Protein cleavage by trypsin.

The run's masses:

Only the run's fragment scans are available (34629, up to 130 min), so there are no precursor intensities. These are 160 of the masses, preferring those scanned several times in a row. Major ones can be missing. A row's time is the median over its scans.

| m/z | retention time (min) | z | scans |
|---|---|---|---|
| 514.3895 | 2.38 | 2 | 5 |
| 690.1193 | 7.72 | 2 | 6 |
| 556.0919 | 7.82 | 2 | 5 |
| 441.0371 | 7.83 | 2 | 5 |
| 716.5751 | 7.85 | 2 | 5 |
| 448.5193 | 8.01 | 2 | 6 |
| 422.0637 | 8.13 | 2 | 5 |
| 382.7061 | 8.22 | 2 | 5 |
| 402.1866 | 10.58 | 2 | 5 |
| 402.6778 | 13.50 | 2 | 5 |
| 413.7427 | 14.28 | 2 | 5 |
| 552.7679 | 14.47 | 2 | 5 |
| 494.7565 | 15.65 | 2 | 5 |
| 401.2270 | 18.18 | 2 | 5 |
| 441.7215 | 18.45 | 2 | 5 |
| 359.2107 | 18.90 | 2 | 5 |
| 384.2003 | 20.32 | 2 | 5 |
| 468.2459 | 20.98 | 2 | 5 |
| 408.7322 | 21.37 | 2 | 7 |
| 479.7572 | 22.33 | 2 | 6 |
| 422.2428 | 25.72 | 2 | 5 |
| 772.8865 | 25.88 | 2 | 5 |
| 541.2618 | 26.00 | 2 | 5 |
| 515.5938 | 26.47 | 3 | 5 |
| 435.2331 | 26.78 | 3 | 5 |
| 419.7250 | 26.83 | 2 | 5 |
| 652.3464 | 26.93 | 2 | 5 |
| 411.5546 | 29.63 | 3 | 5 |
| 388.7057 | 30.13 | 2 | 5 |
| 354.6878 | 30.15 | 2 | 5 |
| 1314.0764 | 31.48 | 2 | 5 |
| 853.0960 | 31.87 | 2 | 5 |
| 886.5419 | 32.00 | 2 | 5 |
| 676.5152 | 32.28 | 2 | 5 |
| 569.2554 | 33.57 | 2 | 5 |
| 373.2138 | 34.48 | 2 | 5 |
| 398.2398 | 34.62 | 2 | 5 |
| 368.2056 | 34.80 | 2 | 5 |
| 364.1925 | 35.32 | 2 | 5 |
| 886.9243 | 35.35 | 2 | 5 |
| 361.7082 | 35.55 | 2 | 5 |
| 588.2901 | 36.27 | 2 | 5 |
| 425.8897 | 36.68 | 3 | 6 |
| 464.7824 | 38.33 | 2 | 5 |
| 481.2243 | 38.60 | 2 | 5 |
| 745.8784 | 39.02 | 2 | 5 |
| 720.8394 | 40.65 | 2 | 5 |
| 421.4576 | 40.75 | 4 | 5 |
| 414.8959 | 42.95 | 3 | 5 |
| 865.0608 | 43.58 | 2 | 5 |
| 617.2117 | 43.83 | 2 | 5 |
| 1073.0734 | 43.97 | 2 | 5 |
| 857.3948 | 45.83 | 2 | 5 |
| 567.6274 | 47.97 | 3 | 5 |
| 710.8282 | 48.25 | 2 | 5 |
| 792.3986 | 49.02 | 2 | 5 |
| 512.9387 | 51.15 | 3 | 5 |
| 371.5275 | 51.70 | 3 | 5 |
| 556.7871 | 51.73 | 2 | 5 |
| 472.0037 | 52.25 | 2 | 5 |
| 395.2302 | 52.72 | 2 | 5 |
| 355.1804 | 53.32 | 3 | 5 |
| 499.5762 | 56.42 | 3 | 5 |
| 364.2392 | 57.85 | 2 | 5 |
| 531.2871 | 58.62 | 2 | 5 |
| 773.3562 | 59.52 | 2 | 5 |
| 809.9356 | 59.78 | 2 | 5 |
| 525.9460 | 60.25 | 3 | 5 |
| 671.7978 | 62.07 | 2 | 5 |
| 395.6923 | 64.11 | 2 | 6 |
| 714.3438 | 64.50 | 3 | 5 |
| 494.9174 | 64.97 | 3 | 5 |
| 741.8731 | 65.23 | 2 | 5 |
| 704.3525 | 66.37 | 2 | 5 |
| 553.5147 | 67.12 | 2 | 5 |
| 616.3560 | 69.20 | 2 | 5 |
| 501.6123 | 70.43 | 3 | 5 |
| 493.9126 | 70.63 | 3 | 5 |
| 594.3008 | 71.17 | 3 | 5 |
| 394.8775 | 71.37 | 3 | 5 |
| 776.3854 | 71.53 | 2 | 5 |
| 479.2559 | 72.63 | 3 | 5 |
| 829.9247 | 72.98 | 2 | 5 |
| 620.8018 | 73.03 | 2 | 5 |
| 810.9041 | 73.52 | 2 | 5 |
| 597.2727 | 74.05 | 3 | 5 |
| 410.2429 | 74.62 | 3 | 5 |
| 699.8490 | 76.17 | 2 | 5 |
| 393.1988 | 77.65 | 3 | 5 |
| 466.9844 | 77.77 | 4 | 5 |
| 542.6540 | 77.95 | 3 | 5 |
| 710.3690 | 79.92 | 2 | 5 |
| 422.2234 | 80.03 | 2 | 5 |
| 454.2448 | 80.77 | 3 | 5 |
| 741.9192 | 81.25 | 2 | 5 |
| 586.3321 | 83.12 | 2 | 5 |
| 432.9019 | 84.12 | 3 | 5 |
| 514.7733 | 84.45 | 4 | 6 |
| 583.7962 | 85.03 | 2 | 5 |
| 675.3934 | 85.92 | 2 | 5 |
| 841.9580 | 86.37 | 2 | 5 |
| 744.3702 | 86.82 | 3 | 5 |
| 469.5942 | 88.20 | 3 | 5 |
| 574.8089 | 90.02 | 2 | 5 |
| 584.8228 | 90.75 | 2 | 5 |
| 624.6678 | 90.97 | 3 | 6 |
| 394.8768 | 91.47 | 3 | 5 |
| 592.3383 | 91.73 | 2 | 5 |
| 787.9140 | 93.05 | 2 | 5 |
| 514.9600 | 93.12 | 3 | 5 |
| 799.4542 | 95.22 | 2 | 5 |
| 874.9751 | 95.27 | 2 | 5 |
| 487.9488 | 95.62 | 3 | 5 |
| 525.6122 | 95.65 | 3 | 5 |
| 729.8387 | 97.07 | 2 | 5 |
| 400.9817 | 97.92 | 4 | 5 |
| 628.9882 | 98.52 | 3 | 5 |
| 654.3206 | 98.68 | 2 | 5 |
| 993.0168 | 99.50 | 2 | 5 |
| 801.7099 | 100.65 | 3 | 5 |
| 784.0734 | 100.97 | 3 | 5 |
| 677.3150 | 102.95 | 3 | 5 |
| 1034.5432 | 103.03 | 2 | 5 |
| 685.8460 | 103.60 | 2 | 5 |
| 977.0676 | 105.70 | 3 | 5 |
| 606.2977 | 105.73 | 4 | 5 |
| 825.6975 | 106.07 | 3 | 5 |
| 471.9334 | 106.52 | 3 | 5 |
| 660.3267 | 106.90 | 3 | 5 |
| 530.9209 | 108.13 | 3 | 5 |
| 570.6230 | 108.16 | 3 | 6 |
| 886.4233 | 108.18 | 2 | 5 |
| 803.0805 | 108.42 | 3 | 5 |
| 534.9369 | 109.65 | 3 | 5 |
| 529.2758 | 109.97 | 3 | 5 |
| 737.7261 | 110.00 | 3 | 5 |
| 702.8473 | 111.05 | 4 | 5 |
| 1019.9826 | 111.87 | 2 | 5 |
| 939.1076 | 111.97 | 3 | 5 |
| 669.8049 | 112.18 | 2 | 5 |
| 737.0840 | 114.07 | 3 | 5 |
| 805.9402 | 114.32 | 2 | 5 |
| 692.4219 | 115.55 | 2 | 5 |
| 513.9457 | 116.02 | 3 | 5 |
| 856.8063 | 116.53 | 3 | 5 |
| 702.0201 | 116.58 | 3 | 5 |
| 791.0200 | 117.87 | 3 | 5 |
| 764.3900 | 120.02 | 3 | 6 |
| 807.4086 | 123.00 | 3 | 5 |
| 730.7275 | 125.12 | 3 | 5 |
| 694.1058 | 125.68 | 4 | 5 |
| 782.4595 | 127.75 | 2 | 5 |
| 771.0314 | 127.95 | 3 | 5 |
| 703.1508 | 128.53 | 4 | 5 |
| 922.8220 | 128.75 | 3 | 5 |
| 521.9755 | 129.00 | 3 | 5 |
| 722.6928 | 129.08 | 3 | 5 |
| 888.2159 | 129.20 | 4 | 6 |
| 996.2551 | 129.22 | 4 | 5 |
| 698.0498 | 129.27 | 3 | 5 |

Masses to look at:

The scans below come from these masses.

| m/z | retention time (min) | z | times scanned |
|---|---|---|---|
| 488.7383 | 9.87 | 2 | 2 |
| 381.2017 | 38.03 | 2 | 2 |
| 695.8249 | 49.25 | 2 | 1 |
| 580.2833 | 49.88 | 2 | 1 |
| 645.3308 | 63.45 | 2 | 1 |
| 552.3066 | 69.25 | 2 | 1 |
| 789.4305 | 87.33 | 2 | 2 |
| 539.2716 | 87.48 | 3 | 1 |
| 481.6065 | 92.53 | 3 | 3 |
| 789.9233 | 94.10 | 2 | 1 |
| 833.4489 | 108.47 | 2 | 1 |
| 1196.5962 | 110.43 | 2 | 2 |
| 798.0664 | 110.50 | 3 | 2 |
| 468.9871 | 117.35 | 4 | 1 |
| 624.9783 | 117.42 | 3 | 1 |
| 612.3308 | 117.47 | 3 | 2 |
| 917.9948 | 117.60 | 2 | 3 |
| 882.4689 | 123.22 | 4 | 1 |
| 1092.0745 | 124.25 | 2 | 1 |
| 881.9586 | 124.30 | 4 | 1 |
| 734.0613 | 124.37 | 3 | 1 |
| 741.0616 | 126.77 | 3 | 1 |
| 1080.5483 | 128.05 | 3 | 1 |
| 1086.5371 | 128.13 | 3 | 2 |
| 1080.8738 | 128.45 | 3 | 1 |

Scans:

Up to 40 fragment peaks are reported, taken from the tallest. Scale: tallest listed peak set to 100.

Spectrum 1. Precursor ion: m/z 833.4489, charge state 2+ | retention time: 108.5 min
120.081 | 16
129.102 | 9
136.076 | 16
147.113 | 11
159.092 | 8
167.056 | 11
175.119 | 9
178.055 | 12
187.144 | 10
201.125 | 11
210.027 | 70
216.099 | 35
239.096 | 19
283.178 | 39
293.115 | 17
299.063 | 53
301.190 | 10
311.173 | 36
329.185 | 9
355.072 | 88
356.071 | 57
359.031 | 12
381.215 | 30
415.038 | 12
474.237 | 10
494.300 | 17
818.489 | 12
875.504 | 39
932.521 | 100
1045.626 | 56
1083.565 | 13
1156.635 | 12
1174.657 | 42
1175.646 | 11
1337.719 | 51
Peptide call: GGTIYELGGPQVLSFK, 0.99
Matched peaks: 932.52 y9, 1045.63 y10, 1337.72 y12, 1174.66 y11, 875.50 y8, 311.17 b4-H2O, 216.10 b3, 381.22 y3, 494.30 y4, 293.12 internal YE, 120.08 Imm-F, 136.08 Imm-Y, 1156.64 y11-H2O, 818.49 y7, 147.11 y1, 201.13 internal LS, 301.19 a4, 474.24 b5-H2O, 329.19 b4, 129.10 y1-H2O

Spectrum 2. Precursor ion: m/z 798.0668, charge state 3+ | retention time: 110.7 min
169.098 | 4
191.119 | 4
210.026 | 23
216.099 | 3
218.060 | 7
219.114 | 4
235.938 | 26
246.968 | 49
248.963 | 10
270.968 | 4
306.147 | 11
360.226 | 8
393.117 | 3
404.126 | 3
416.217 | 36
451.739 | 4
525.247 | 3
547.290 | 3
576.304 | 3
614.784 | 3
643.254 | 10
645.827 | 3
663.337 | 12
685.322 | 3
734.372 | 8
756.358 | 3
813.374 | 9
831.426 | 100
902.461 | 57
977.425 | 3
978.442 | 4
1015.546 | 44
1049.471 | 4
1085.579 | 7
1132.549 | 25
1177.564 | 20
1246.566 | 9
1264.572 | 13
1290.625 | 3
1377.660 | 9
Peptide call: GC(+57.02)GEGTVGIFATNIIAPASSEGGVK, 0.99
Matched peaks: 831.43 y9, 902.46 y10, 1015.55 y11, 416.22 y9^2+, 1264.57 b13, 663.34 y7, 643.25 b7-H2O, 813.37 b9-H2O, 1377.66 b14, 1246.57 b13-H2O, 734.37 y8, 360.23 y4, 218.06 b2, 1049.47 b11, 978.44 b10, 219.11 internal FA, 451.74 y10^2+, 191.12 internal FA-CO, 169.10 internal AP, 404.13 b4, 216.10 internal TN, 576.30 y6

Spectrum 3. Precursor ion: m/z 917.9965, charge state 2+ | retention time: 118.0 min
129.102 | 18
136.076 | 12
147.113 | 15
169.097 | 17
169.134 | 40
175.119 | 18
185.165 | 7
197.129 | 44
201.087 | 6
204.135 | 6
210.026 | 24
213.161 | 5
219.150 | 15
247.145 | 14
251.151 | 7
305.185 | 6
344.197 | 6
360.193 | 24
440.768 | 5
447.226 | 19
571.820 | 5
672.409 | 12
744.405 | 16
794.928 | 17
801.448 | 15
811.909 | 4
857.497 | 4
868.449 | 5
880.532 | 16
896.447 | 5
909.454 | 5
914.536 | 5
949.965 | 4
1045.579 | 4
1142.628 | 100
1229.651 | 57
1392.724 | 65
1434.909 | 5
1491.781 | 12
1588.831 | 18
Peptide call: VFPVYSPMIEGVEIVR, 0.99
Matched peaks: 1142.63 y10, 1392.72 y12, 1229.65 y11, 197.13 internal PV, 169.13 internal PV-CO, 360.19 internal PVY, 447.23 internal PVYS, 1588.83 y14, 175.12 y1, 794.93 y14^2+, 219.15 a2, 801.45 y7, 247.15 b2, 1491.78 y13, 672.41 y6, 136.08 Imm-Y, 185.17 internal IV-CO, 344.20 b3, 571.82 y10^2+, 213.16 internal IV, 868.45 y15^2+, 914.54 y8, 1045.58 y9

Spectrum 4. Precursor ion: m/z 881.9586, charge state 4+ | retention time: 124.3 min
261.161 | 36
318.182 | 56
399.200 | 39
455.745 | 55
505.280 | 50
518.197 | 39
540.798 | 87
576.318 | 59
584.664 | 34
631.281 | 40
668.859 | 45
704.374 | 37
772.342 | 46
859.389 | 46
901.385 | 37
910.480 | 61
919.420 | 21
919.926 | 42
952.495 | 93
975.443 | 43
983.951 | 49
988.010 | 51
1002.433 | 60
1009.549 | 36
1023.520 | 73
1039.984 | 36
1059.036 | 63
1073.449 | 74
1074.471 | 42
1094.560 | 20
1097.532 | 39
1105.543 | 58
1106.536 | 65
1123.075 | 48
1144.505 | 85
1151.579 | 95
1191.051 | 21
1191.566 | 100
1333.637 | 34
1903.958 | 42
Peptide call: WGVSAAAPVAVAAAGGAAAAPAEEKTEFDVILAAAGDK picked at isotope +1, 0.60
Matched peaks: 1151.58 y24^2+, 952.50 y18^2+, 1023.52 y20^2+, 1059.04 y21^2+, 910.48 b10, 988.01 y19^2+, 1123.08 y23^2+, 1903.96 y18, 1009.55 b11, 1094.56 y22^2+

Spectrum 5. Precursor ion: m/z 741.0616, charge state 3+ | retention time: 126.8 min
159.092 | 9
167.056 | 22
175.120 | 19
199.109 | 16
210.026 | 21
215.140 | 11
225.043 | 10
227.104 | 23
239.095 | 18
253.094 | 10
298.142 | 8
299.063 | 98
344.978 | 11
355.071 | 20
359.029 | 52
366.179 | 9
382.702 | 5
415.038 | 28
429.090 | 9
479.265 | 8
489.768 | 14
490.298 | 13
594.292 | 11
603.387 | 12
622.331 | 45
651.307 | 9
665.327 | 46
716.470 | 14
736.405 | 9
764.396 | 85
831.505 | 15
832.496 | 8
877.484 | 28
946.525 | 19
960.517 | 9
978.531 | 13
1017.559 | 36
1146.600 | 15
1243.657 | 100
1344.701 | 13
Peptide call: HDLIDAVITPEADDLLTITR, 0.99
Matched peaks: 1243.66 y11, 764.40 b7, 665.33 b6, 622.33 y11^2+, 1017.56 y9, 877.48 b8, 227.10 internal PE, 946.53 y8, 175.12 y1, 199.11 internal TP, 831.51 y7, 1146.60 y10, 716.47 y6, 489.77 b9^2+, 978.53 b9, 490.30 y4, 1344.70 y12, 603.39 y5, 594.29 b5, 215.14 internal IT, 253.09 b2, 366.18 b3, 736.41 a7, 960.52 b9-H2O, 479.27 b4, 298.14 internal PEA, 382.70 b7^2+

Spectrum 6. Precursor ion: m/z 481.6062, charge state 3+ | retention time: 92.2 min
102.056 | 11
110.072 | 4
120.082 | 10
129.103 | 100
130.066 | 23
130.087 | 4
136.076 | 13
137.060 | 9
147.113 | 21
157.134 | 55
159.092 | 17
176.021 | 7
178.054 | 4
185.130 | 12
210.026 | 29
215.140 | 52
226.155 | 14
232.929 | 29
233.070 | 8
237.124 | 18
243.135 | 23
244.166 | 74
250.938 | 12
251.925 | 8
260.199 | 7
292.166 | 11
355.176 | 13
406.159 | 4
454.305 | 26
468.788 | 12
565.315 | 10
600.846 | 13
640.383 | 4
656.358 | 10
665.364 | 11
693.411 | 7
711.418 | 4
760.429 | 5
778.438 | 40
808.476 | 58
Peptide call: LETYKPAWPLPK, 0.99
Matched peaks: 129.10 y1-H2O, 244.17 y2, 808.48 y7, 215.14 a2, 454.31 y4, 243.14 b2, 147.11 y1, 159.09 Imm-W, 226.16 y2-H2O, 136.08 Imm-Y, 355.18 internal PAW, 600.85 y10^2+, 468.79 y8^2+, 665.36 y11^2+, 102.06 Imm-E, 292.17 internal YK, 656.36 y11-H2O^2+, 565.32 internal PAWPL, 130.09 y1-NH3, 711.42 y6, 640.38 y5

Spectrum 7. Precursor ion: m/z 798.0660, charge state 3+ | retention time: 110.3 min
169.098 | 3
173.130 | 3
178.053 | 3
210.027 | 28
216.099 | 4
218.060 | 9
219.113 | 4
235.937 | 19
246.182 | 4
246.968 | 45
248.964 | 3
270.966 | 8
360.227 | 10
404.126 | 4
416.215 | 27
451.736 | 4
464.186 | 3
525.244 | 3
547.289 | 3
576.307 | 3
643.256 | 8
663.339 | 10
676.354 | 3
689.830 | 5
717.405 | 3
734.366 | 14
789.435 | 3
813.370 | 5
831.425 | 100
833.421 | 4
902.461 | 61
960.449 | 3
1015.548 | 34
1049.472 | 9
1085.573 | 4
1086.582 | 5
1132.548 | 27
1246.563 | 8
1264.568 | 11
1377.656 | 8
Same precursor as scan 2 and at about the same time. Recurring here: that scan's y6, y7, y8, y9, y9^2+, y10, y10^2+ and y11.
Peptide call: GC(+57.02)GEGTVGIFATNIIAPASSEGGVK, 0.99
Matched peaks: 831.43 y9, 902.46 y10, 1015.55 y11, 416.22 y9^2+, 734.37 y8, 1264.57 b13, 360.23 y4, 663.34 y7, 218.06 b2, 1049.47 b11, 643.26 b7-H2O, 1377.66 b14, 1246.56 b13-H2O, 813.37 b9-H2O, 219.11 internal FA, 404.13 b4, 216.10 internal TN, 451.74 y10^2+, 246.18 y2, 169.10 internal AP, 576.31 y6

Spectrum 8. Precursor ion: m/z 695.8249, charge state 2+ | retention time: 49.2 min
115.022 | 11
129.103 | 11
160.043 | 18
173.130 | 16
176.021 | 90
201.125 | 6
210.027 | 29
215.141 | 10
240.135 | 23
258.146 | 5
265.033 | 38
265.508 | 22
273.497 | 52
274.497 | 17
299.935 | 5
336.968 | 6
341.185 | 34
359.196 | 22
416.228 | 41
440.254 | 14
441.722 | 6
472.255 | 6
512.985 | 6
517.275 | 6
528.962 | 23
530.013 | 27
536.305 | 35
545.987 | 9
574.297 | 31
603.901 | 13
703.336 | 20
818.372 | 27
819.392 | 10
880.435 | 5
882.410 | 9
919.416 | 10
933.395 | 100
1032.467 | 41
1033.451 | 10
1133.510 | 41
Peptide call: GSITVDDEGTPSGR, 0.99
Matched peaks: 933.40 y9, 1032.47 y10, 1133.51 y11, 416.23 y4, 341.19 b4-H2O, 574.30 y6, 818.37 y8, 240.14 b3-H2O, 359.20 b4, 703.34 y7, 173.13 internal SI-CO, 440.25 b5-H2O, 215.14 internal IT, 517.28 y5, 201.13 internal SI, 258.15 b3

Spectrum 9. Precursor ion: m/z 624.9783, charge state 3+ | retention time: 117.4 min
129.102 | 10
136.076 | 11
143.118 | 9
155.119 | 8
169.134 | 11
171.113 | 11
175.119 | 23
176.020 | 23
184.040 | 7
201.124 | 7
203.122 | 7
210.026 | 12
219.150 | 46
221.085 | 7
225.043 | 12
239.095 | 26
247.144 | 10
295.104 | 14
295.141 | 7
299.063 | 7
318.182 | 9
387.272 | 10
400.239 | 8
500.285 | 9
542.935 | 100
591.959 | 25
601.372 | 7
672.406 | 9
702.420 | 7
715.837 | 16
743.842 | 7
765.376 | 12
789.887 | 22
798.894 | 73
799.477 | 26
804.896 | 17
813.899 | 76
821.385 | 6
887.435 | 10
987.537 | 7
Peptide call: VFPVYSPMIEGVEIVR + a calcium ion in place of two protons (+37.947 Da) (site open), 0.40
Matched peaks: 542.94 y14^3+, 813.90 y14^2+, 219.15 a2, 591.96 y15^3+, 175.12 y1, 804.90 y14-H2O^2+, 715.84 y12^2+, 765.38 y13^2+, 136.08 Imm-Y, 247.14 b2, 887.44 y15^2+, 387.27 y3, 672.41 y6, 821.39 y7-H2O

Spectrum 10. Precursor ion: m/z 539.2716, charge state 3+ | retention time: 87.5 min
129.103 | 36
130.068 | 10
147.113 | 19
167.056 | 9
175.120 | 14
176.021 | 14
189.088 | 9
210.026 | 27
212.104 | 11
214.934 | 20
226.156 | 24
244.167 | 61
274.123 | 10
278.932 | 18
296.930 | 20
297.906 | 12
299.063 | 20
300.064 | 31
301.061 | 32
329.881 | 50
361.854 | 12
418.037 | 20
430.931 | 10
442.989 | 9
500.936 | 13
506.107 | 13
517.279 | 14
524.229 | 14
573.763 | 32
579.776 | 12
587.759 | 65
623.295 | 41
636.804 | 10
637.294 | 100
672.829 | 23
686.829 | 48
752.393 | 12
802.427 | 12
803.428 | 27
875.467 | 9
Peptide call: DTLNGNPPVEVVVPK and a calcium ion in place of two protons (+37.947 Da), position not fixed by the fragments, 0.40
Matched peaks: 244.17 y2, 129.10 y1-H2O, 226.16 y2-H2O, 147.11 y1, 189.09 a2

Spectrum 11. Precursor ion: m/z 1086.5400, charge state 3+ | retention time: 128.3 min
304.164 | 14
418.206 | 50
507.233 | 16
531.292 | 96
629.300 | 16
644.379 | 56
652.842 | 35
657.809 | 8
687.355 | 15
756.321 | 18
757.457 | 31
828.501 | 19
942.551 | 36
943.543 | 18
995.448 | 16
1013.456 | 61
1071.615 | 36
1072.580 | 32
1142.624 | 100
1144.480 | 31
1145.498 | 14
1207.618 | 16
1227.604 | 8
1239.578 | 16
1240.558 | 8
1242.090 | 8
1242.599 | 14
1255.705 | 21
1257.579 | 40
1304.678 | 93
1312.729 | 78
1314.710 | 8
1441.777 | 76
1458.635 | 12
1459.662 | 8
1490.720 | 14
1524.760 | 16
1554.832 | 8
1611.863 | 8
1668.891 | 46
Peptide call: TPDEQNATGVM(+15.99)IGSGIGGIEGIAENALILNER picked at isotope +2, 0.90
Matched peaks: 1142.62 y10, 531.29 y4, 1312.73 y12, 1441.78 y13, 1013.46 b10, 644.38 y5, 418.21 y3, 1668.89 y16, 942.55 y8, 757.46 y6, 1255.71 y11, 828.50 y7, 756.32 b7, 995.45 b10-H2O, 304.16 y2, 1611.86 y15, 1554.83 y14

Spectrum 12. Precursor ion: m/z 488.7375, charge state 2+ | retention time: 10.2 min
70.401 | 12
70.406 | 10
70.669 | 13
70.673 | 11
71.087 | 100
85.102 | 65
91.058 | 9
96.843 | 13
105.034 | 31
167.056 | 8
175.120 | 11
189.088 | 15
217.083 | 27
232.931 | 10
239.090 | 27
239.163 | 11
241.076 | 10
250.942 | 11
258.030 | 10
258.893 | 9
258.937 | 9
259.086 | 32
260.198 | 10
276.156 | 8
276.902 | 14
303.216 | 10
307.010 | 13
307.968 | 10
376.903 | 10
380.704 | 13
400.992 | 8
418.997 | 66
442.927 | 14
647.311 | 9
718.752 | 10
Peptide call: SELDNDKR, 0.70
Matched peaks: 217.08 b2, 189.09 a2, 380.70 y6^2+, 175.12 y1, 303.22 y2, 647.31 y5

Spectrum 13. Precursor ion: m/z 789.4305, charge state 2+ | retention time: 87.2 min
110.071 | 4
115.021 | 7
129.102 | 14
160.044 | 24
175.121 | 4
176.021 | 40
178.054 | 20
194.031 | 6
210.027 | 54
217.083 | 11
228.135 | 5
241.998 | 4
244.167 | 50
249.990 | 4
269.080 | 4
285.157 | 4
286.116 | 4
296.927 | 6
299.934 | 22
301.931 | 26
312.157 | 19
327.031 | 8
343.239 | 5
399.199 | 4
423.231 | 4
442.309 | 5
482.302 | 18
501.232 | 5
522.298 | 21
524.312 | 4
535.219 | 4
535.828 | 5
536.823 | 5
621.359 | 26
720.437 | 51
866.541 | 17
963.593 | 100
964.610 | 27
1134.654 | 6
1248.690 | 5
Peptide call: DTLNGNPPVEVVVPK, 0.99
Matched peaks: 963.59 y9, 244.17 y2, 522.30 internal PPVEV, 312.16 b3-H2O, 482.30 y9^2+, 866.54 y8, 129.10 y1-H2O, 217.08 b2, 1134.65 y11, 1248.69 y12, 501.23 b5, 442.31 y4, 343.24 y3, 285.16 internal LNG, 286.12 internal NGN, 524.31 internal PVEVV, 399.20 internal LNGN

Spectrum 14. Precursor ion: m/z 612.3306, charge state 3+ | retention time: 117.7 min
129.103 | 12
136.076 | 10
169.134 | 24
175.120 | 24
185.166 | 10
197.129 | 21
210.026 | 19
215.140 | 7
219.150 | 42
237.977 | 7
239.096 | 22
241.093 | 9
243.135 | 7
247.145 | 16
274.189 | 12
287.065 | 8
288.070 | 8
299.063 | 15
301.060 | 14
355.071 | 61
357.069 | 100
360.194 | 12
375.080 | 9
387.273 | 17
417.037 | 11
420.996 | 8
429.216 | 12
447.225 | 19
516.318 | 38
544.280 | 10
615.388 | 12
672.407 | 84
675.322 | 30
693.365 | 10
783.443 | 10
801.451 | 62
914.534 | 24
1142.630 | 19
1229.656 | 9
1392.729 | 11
The same neutral mass as scan 3, at another charge and at about the same time. Recurring here: that scan's b2, y1, y6, y7, y8, y10, y11 and y12.
Peptide call: VFPVYSPMIEGVEIVR, 0.99
Matched peaks: 672.41 y6, 801.45 y7, 219.15 a2, 516.32 y4, 675.32 internal PVYSPM, 914.53 y8, 169.13 internal PV-CO, 175.12 y1, 197.13 internal PV, 447.23 internal PVYS, 1142.63 y10, 387.27 y3, 247.15 b2, 360.19 internal PVY, 615.39 y5, 274.19 y2, 429.22 internal SPMI, 1392.73 y12, 693.37 b6, 783.44 y7-H2O, 544.28 internal PVYSP, 136.08 Imm-Y, 1229.66 y11, 243.14 internal IE, 215.14 internal IE-CO

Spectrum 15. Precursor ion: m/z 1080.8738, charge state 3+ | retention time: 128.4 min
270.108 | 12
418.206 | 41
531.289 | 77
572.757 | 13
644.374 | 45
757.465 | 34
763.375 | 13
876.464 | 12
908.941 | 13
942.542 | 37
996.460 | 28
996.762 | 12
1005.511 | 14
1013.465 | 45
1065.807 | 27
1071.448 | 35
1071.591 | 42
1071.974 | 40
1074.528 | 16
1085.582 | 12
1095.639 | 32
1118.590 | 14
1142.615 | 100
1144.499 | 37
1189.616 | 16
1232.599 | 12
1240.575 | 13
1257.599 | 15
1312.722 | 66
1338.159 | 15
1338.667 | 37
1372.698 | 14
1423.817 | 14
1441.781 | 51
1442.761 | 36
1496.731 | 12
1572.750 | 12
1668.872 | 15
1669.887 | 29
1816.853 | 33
Peptide call: TPDEQNATGVMIGSGIGGIEGIAENALILNER picked at isotope +1, 0.90
Matched peaks: 1142.62 y10, 531.29 y4, 1312.72 y12, 1441.78 y13, 644.37 y5, 1013.47 b10, 1071.59 y9, 418.21 y3, 942.54 y8, 1144.50 b11, 757.47 y6, 1669.89 y16 iso1, 1074.53 parent-H2O^3+, 1668.87 y16, 1257.60 b12, 1240.58 b12-NH3

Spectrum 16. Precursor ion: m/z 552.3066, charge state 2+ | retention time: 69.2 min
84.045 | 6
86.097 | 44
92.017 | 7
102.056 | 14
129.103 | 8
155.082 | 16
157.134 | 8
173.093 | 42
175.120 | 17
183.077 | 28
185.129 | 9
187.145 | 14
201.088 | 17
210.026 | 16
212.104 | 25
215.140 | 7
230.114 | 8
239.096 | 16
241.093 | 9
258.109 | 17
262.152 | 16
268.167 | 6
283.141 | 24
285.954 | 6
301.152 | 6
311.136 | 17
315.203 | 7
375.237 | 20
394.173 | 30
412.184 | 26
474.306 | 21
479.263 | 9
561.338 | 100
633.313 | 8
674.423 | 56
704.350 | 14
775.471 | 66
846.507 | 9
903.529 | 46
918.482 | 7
Peptide call: EAGATLSVLSR, 0.99
Matched peaks: 561.34 y5, 775.47 y7, 674.42 y6, 903.53 y9, 86.10 Imm-L/I, 173.09 a2, 183.08 b2-H2O, 412.18 b5-H2O, 474.31 y4, 375.24 y3, 175.12 y1, 258.11 b3, 311.14 b4-H2O, 201.09 b2, 262.15 y2, 102.06 a1, 187.15 internal TL-CO, 846.51 y8, 230.11 a3, 215.14 internal TL, 84.05 Imm-E-H2O, 301.15 internal AGAT

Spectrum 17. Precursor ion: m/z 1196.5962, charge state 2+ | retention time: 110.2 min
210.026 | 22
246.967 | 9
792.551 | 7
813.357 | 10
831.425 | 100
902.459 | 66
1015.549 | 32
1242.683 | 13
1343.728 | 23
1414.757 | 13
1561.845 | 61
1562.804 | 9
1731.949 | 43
The same neutral mass as scan 2, in a different charge state and at about the same time. Recurring here: that scan's y9, y10 and y11.
Peptide call: GC(+57.02)GEGTVGIFATNIIAPASSEGGVK, 0.90
Matched peaks: 831.43 y9, 902.46 y10, 1561.85 y16, 1731.95 y18, 1015.55 y11, 1343.73 y14, 1414.76 y15, 1242.68 y13, 813.36 b9-H2O

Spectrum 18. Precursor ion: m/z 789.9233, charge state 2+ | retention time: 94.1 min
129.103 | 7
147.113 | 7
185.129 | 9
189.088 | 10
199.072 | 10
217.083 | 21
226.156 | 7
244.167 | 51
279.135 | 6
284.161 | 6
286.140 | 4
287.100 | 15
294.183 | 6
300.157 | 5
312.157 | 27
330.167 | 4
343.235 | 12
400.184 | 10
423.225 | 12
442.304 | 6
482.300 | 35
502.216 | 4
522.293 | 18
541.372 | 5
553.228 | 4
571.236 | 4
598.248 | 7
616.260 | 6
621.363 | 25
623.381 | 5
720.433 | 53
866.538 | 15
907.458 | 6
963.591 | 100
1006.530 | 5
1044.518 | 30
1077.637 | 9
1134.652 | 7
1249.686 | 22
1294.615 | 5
Against scan 13, the neutral mass is about 0.99 Da heavier. The peaks in common include that scan's b2, y2, y3, y4, y8, y9, y9^2+ and y11. Moved by the same mass: scan 13's b5 to 502.22, y12 to 1249.69.
Peptide call: DTLN(+0.98)GNPPVEVVVPK, 0.99
Matched peaks: 963.59 y9, 244.17 y2, 482.30 y9^2+, 312.16 b3-H2O, 621.36 internal PPVEVV, 1249.69 y12, 217.08 b2, 522.29 internal PPVEV, 287.10 internal N(+0.98)GN, 866.54 y8, 343.24 y3, 423.23 internal PPVE, 400.18 internal LN(+0.98)GN, 199.07 b2-H2O, 189.09 a2, 1077.64 y10, 147.11 y1, 226.16 y2-H2O, 1134.65 y11, 598.25 b6-H2O, 129.10 y1-H2O, 616.26 b6, 294.18 internal PPV, 442.30 y4, 541.37 y5, 623.38 internal PVEVVV, 286.14 internal LN(+0.98)G, 502.22 b5, 330.17 b3

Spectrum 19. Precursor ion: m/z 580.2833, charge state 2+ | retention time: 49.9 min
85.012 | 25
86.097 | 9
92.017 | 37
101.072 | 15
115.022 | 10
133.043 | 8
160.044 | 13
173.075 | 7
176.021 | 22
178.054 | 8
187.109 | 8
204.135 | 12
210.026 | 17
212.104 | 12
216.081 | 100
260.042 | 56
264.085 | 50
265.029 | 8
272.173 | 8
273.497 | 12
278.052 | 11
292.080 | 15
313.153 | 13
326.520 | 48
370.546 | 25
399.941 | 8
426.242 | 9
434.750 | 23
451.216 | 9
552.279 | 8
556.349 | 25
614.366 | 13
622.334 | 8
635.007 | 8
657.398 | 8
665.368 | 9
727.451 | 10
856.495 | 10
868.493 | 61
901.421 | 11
Peptide call: C(+57.02)MPNTPAAIGK, 0.90
Matched peaks: 868.49 y9, 264.09 a2, 556.35 y6, 434.75 y9^2+, 292.08 b2, 313.15 internal PNT, 204.14 y2, 86.10 Imm-L/I, 426.24 y9-NH3^2+, 133.04 a1, 657.40 y7, 187.11 y2-NH3, 552.28 internal PNTPAA

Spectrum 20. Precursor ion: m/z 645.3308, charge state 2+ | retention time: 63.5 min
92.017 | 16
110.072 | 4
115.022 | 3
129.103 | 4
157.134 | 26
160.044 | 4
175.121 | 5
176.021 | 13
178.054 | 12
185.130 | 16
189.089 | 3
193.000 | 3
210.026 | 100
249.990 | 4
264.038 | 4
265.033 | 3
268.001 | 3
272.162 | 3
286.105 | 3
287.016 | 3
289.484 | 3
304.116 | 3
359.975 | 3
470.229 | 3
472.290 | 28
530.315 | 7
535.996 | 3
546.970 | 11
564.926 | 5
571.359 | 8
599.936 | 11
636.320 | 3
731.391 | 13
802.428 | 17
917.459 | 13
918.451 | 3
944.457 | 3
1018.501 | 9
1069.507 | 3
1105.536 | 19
Peptide call: ALSTDAC(+57.02)VPISR, 0.99
Matched peaks: 472.29 y4, 157.13 a2, 1105.54 y10, 802.43 y7, 185.13 b2, 917.46 y8, 731.39 y6, 1018.50 y9, 571.36 y5, 175.12 y1, 189.09 internal ST, 272.16 b3, 286.11 internal STD-H2O, 304.12 internal STD, 470.23 b5-H2O

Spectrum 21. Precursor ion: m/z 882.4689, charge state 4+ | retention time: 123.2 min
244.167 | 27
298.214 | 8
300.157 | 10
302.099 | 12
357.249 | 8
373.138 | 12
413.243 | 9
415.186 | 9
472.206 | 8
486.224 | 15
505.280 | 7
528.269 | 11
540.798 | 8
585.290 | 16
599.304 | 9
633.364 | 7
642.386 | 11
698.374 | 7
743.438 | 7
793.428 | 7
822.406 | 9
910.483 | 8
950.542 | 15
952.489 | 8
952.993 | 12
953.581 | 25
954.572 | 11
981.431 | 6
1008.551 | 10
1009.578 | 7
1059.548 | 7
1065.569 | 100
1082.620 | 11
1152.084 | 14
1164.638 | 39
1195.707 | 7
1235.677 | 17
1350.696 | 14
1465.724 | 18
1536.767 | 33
Peptide call: WGVSAAAPVAVAAAGGAAAAPAEEKTEFDVILAAAGDK picked at isotope +3, 0.40
Matched peaks: 952.99 y18^2+ iso1, 910.48 b10, 952.49 y18^2+

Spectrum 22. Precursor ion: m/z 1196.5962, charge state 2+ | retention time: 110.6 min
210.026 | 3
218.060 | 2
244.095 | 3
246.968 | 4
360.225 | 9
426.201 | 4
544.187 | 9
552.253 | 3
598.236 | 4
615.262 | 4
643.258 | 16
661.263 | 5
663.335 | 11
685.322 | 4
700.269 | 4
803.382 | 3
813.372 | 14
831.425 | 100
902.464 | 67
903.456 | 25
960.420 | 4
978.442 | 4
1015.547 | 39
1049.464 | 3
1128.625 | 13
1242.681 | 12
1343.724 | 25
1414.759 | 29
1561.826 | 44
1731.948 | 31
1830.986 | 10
The same precursor as scan 17 and at about the same time. The peaks in common include scan 17's y9, y10, y11, y13, y14, y15, y16 and y18.
Peptide call: GC(+57.02)GEGTVGIFATNIIAPASSEGGVK, 0.99
Matched peaks: 831.43 y9, 902.46 y10, 1561.83 y16, 1015.55 y11, 1731.95 y18, 1414.76 y15, 1343.72 y14, 643.26 b7-H2O, 1128.63 y12, 1242.68 y13, 663.34 y7, 1830.99 y19, 360.23 y4, 544.19 b6-H2O, 661.26 b7, 700.27 b8-H2O, 978.44 b10, 960.42 b10-H2O, 1049.46 b11, 244.10 internal GEG, 218.06 b2

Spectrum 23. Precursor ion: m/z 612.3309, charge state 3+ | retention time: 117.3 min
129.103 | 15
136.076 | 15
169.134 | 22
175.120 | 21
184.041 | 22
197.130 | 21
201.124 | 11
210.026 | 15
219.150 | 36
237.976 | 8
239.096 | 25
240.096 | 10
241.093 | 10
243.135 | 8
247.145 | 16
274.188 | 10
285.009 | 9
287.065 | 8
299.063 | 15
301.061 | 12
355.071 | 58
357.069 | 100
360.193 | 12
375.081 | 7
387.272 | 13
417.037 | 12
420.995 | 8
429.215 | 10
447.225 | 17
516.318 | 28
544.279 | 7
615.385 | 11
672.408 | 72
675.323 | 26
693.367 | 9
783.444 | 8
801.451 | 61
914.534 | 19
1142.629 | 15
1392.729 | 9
The same precursor as scan 14 and at about the same time. The peaks in common include scan 14's y3, y4, y5, y6, y7, y8, y10 and y12.
Peptide call: VFPVYSPMIEGVEIVR, 0.99
Matched peaks: 672.41 y6, 801.45 y7, 219.15 a2, 516.32 y4, 675.32 internal PVYSPM, 169.13 internal PV-CO, 175.12 y1, 197.13 internal PV, 914.53 y8, 447.23 internal PVYS, 247.15 b2, 136.08 Imm-Y, 1142.63 y10, 387.27 y3, 360.19 internal PVY, 615.39 y5, 429.22 internal SPMI, 274.19 y2, 693.37 b6, 1392.73 y12, 783.44 y7-H2O, 243.14 internal IE, 544.28 internal PVYSP

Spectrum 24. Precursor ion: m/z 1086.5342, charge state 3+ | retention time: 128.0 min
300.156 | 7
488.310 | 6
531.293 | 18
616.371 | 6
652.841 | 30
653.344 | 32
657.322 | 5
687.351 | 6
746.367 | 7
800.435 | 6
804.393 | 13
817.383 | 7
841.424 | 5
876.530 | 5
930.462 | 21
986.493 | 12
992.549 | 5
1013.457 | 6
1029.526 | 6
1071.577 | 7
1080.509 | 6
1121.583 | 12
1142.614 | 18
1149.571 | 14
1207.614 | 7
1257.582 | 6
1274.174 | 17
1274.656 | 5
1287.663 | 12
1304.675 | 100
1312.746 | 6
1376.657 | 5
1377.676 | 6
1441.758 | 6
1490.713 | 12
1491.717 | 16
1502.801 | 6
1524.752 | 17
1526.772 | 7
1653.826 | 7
Peptide call: ALIDDEFPKAEFNIEGYPSEDFLQLVEK picked at isotope +1, 0.90
Matched peaks: 1304.68 y11, 653.34 y11^2+ iso1, 652.84 y11^2+, 1524.75 y13, 1491.72 b13 iso1, 804.39 b7, 1490.71 b13, 1287.66 y11-NH3, 300.16 internal IEG, 1207.61 y10, 1653.83 y14, 1080.51 parent-NH3^3+, 488.31 y4, 1029.53 b9, 687.35 internal PKAEFN, 616.37 y5, 876.53 y7, 657.32 b6, 1376.66 b12

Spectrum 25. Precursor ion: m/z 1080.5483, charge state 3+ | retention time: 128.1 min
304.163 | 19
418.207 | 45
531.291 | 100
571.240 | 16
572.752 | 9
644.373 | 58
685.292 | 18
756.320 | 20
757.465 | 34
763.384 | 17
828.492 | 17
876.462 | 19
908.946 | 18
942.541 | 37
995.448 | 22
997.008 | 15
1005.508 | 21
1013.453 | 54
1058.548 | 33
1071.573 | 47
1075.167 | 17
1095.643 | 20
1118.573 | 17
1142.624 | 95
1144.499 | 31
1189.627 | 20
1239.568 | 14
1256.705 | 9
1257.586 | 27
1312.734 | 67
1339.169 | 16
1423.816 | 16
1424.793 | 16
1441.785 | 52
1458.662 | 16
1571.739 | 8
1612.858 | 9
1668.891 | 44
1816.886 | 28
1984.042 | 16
Peptide call: TPDEQNATGVMIGSGIGGIEGIAENALILNER, 0.99
Matched peaks: 531.29 y4, 1142.62 y10, 1312.73 y12, 644.37 y5, 1013.45 b10, 1441.79 y13, 1071.57 y9, 418.21 y3, 1668.89 y16, 942.54 y8, 757.47 y6, 1144.50 b11, 1257.59 b12, 995.45 b10-H2O, 756.32 b7, 304.16 y2, 685.29 b6, 828.49 y7, 1458.66 b15, 571.24 b5, 1239.57 b12-H2O, 1571.74 b16

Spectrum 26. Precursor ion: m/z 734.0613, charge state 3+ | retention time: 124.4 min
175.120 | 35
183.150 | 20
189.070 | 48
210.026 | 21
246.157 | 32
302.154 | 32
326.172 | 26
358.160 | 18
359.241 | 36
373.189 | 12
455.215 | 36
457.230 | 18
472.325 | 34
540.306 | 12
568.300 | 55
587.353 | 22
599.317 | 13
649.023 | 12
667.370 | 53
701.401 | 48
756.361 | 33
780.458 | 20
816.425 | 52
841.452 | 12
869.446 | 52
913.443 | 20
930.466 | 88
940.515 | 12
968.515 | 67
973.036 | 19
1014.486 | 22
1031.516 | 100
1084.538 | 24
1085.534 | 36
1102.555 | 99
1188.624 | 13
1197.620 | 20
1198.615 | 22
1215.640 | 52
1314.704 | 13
Peptide call: MGLP(+15.99)IDQLVIATNDNDILAR picked at isotope +2, 0.80; alternatively M(+15.99)GLPIDQLVIATNDNDILAR picked at isotope +2, 0.10
Matched peaks, assuming the first: 1031.52 y9, 1102.56 y10, 930.47 y8, 816.43 y7, 1215.64 y11, 701.40 y6, 189.07 b2, 359.24 y3, 1085.53 y10-NH3, 175.12 y1, 472.33 y4, 302.15 b3, 246.16 y2, 1084.54 y10-H2O, 1198.62 y11-NH3, 587.35 y5, 1014.49 y9-NH3, 913.44 y8-NH3, 1197.62 y11-H2O, 599.32 y11-H2O^2+, 1314.70 y12

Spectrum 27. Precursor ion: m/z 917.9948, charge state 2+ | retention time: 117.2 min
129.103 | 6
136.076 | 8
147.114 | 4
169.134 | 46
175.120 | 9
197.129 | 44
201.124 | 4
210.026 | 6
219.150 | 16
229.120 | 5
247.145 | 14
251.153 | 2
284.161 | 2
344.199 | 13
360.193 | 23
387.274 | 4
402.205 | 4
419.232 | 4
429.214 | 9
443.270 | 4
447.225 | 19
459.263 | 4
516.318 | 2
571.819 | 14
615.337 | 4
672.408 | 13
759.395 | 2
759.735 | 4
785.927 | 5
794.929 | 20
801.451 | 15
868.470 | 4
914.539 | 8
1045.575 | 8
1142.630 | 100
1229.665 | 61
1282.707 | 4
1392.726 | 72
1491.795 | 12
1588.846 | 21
Same precursor as scan 3. Shared peaks include scan 3's y9, y10, y10^2+, y11, y12, y13, y14 and y14^2+.
Peptide call: VFPVYSPMIEGVEIVR, 0.99
Matched peaks: 1142.63 y10, 1392.73 y12, 1229.67 y11, 169.13 internal PV-CO, 197.13 internal PV, 360.19 internal PVY, 1588.85 y14, 794.93 y14^2+, 447.23 internal PVYS, 219.15 a2, 801.45 y7, 247.15 b2, 571.82 y10^2+, 672.41 y6, 344.20 b3, 1491.80 y13, 175.12 y1, 1045.58 y9, 914.54 y8, 136.08 Imm-Y, 229.12 internal VE, 785.93 y14-H2O^2+, 443.27 b4, 387.27 y3, 615.34 y11^2+, 201.12 internal VE-CO, 868.47 y15^2+, 516.32 y4

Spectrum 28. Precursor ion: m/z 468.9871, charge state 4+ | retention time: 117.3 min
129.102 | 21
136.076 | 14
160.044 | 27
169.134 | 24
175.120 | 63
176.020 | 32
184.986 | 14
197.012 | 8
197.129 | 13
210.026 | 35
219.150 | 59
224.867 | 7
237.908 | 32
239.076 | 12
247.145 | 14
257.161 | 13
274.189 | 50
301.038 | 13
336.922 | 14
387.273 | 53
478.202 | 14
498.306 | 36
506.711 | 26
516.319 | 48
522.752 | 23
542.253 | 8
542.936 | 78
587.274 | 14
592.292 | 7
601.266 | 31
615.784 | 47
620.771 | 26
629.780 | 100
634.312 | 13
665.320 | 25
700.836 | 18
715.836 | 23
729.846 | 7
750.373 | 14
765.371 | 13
Compared with scan 27, this peptide measures about 37.94 Da heavier. The peaks in common include that scan's b2, y1, y3 and y4. Shifted by that mass, divided by the ion's charge: that scan's y11^2+ to 634.31.
Peptide call: VFPVYSPMIEGVEIVR + a calcium ion in place of two protons (+37.947 Da) (site open), 0.90
Matched peaks: 175.12 y1, 219.15 a2, 387.27 y3, 274.19 y2, 516.32 y4, 498.31 y4-H2O, 715.84 y12^2+, 136.08 Imm-Y, 247.15 b2, 257.16 y2-NH3, 634.31 y11^2+, 765.37 y13^2+, 542.25 y9^2+

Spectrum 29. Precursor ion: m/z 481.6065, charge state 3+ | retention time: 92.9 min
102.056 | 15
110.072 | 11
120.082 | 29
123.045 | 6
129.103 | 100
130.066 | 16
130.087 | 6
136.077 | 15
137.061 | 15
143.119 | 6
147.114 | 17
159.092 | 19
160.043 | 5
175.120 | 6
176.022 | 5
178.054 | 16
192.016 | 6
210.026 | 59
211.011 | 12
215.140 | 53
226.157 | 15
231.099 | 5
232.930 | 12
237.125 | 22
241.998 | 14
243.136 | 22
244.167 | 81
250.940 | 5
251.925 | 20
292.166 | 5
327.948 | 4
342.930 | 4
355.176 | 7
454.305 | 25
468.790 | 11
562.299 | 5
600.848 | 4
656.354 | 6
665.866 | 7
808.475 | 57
Same precursor as scan 6. The peaks in common include that scan's b2, y1, y2, y4, y7, y8^2+ and y10^2+.
Peptide call: LETYKPAWPLPK, 0.99
Matched peaks: 129.10 y1-H2O, 244.17 y2, 808.48 y7, 215.14 a2, 454.31 y4, 243.14 b2, 159.09 Imm-W, 147.11 y1, 136.08 Imm-Y, 102.06 Imm-E, 226.16 y2-H2O, 468.79 y8^2+, 355.18 internal PAW, 130.09 y1-NH3, 292.17 internal YK, 231.10 internal ET, 600.85 y10^2+

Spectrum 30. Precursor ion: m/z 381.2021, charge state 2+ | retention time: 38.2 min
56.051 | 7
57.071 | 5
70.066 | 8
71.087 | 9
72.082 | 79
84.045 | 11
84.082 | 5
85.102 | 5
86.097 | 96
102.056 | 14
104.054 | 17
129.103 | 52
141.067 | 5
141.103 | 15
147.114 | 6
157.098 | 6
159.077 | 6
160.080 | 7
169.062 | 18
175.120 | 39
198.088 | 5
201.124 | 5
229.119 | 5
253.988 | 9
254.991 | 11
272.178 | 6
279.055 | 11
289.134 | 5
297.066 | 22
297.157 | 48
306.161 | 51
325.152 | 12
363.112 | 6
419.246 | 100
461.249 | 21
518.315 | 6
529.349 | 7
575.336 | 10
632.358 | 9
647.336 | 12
Peptide call: EGGVLMR, 0.99
Matched peaks: 419.25 y3, 86.10 Imm-L/I, 72.08 Imm-V, 129.10 internal GV-CO, 306.16 y2, 175.12 y1, 169.06 b2-H2O, 104.05 Imm-M, 102.06 a1, 325.15 b4-H2O, 84.05 Imm-E-H2O, 575.34 y5, 632.36 y6, 157.10 internal GV, 159.08 a2, 518.32 y4, 289.13 y2-NH3

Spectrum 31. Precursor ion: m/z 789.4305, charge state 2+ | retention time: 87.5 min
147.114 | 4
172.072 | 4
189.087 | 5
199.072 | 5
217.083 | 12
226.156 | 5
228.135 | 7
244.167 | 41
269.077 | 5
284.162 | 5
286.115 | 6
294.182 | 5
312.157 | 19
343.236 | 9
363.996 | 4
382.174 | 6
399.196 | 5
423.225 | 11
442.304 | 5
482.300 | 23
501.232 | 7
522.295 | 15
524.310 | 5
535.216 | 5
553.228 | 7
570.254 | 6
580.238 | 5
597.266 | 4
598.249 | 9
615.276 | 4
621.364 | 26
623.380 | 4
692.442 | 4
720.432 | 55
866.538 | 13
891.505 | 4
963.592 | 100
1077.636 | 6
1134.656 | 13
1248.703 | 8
Same precursor as scan 13 and at about the same time. Recurring here: scan 13's y2, y3, y4, y8, y9, y9^2+, y11 and y12.
Peptide call: DTLNGNPPVEVVVPK, 0.99
Matched peaks: 963.59 y9, 244.17 y2, 621.36 internal PPVEVV, 482.30 y9^2+, 312.16 b3-H2O, 522.30 internal PPVEV, 866.54 y8, 1134.66 y11, 217.08 b2, 423.23 internal PPVE, 343.24 y3, 598.25 b6-NH3, 1248.70 y12, 501.23 b5, 228.14 internal LN, 286.12 internal NGN, 1077.64 y10, 294.18 internal PPV, 199.07 b2-H2O, 189.09 a2, 226.16 y2-H2O, 442.30 y4, 524.31 internal PVEVV, 147.11 y1, 172.07 internal NG, 615.28 b6, 597.27 b6-H2O, 623.38 internal PVEVVV

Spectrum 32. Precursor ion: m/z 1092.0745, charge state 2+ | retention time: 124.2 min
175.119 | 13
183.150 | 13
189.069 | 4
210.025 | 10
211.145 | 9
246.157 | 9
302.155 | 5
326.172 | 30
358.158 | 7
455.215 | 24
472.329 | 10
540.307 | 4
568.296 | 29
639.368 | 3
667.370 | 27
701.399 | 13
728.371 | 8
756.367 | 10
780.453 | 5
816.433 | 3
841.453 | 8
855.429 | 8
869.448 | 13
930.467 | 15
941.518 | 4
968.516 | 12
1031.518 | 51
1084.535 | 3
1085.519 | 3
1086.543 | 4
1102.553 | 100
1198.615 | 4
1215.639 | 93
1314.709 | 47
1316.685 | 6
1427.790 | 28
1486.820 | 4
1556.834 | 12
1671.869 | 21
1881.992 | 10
Peptide call: MGLPIDQ(+0.98)LVIATNDNDILAR, 0.99
Matched peaks: 1102.55 y10, 1215.64 y11, 1031.52 y9, 1314.71 y12, 326.17 internal PID, 568.30 internal PIDQ(+0.98)L, 1427.79 y13, 667.37 internal PIDQ(+0.98)LV, 455.22 internal PIDQ(+0.98), 1671.87 y15, 930.47 y8, 869.45 b8, 701.40 y6, 183.15 internal LP-CO, 175.12 y1, 1556.83 y14, 968.52 b9, 472.33 y4, 1881.99 y17, 756.37 b7, 246.16 y2, 211.15 internal LP, 728.37 a7, 841.45 a8, 302.16 b3, 1198.62 y11-NH3, 189.07 b2, 1085.52 y10-NH3, 816.43 y7, 1084.54 y10-H2O

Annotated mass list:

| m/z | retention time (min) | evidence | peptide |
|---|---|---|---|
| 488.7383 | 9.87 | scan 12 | SELDNDKR (uncertain) |
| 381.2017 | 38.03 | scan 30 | EGGVLMR |
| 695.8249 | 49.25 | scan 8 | GSITVDDEGTPSGR |
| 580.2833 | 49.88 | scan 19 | C(+57.02)MPNTPAAIGK |
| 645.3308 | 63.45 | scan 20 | ALSTDAC(+57.02)VPISR |
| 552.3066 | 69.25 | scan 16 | EAGATLSVLSR |
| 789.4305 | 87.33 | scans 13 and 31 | DTLNGNPPVEVVVPK |
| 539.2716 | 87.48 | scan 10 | DTLNGNPPVEVVVPK, carrying a calcium ion in place of two protons (+37.947 Da) at an undetermined site (only a guess) |
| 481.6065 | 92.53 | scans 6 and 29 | LETYKPAWPLPK |
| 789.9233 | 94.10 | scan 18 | DTLN(+0.98)GNPPVEVVVPK |
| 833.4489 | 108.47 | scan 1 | GGTIYELGGPQVLSFK |
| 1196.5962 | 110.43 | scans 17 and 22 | GC(+57.02)GEGTVGIFATNIIAPASSEGGVK |
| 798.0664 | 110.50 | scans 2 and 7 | GC(+57.02)GEGTVGIFATNIIAPASSEGGVK |
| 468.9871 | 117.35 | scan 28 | VFPVYSPMIEGVEIVR with a calcium ion in place of two protons (+37.947 Da) (unlocalised) |
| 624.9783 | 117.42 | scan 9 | VFPVYSPMIEGVEIVR with a calcium ion in place of two protons (+37.947 Da); the site is not settled (only a guess) |
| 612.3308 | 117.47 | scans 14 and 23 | VFPVYSPMIEGVEIVR |
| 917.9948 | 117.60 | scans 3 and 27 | VFPVYSPMIEGVEIVR |
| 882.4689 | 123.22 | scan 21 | WGVSAAAPVAVAAAGGAAAAPAEEKTEFDVILAAAGDK picked at isotope +3 (only a guess) |
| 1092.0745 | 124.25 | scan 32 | MGLPIDQ(+0.98)LVIATNDNDILAR |
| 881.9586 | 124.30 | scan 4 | WGVSAAAPVAVAAAGGAAAAPAEEKTEFDVILAAAGDK picked at isotope +1 (uncertain) |
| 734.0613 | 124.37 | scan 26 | MGLP(+15.99)IDQLVIATNDNDILAR picked at isotope +2 (site uncertain) |
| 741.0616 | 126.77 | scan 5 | HDLIDAVITPEADDLLTITR |
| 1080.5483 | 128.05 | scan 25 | TPDEQNATGVMIGSGIGGIEGIAENALILNER |
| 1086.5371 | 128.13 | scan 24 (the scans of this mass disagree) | ALIDDEFPKAEFNIEGYPSEDFLQLVEK picked at isotope +1 |
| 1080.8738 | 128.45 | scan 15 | TPDEQNATGVMIGSGIGGIEGIAENALILNER picked at isotope +1 |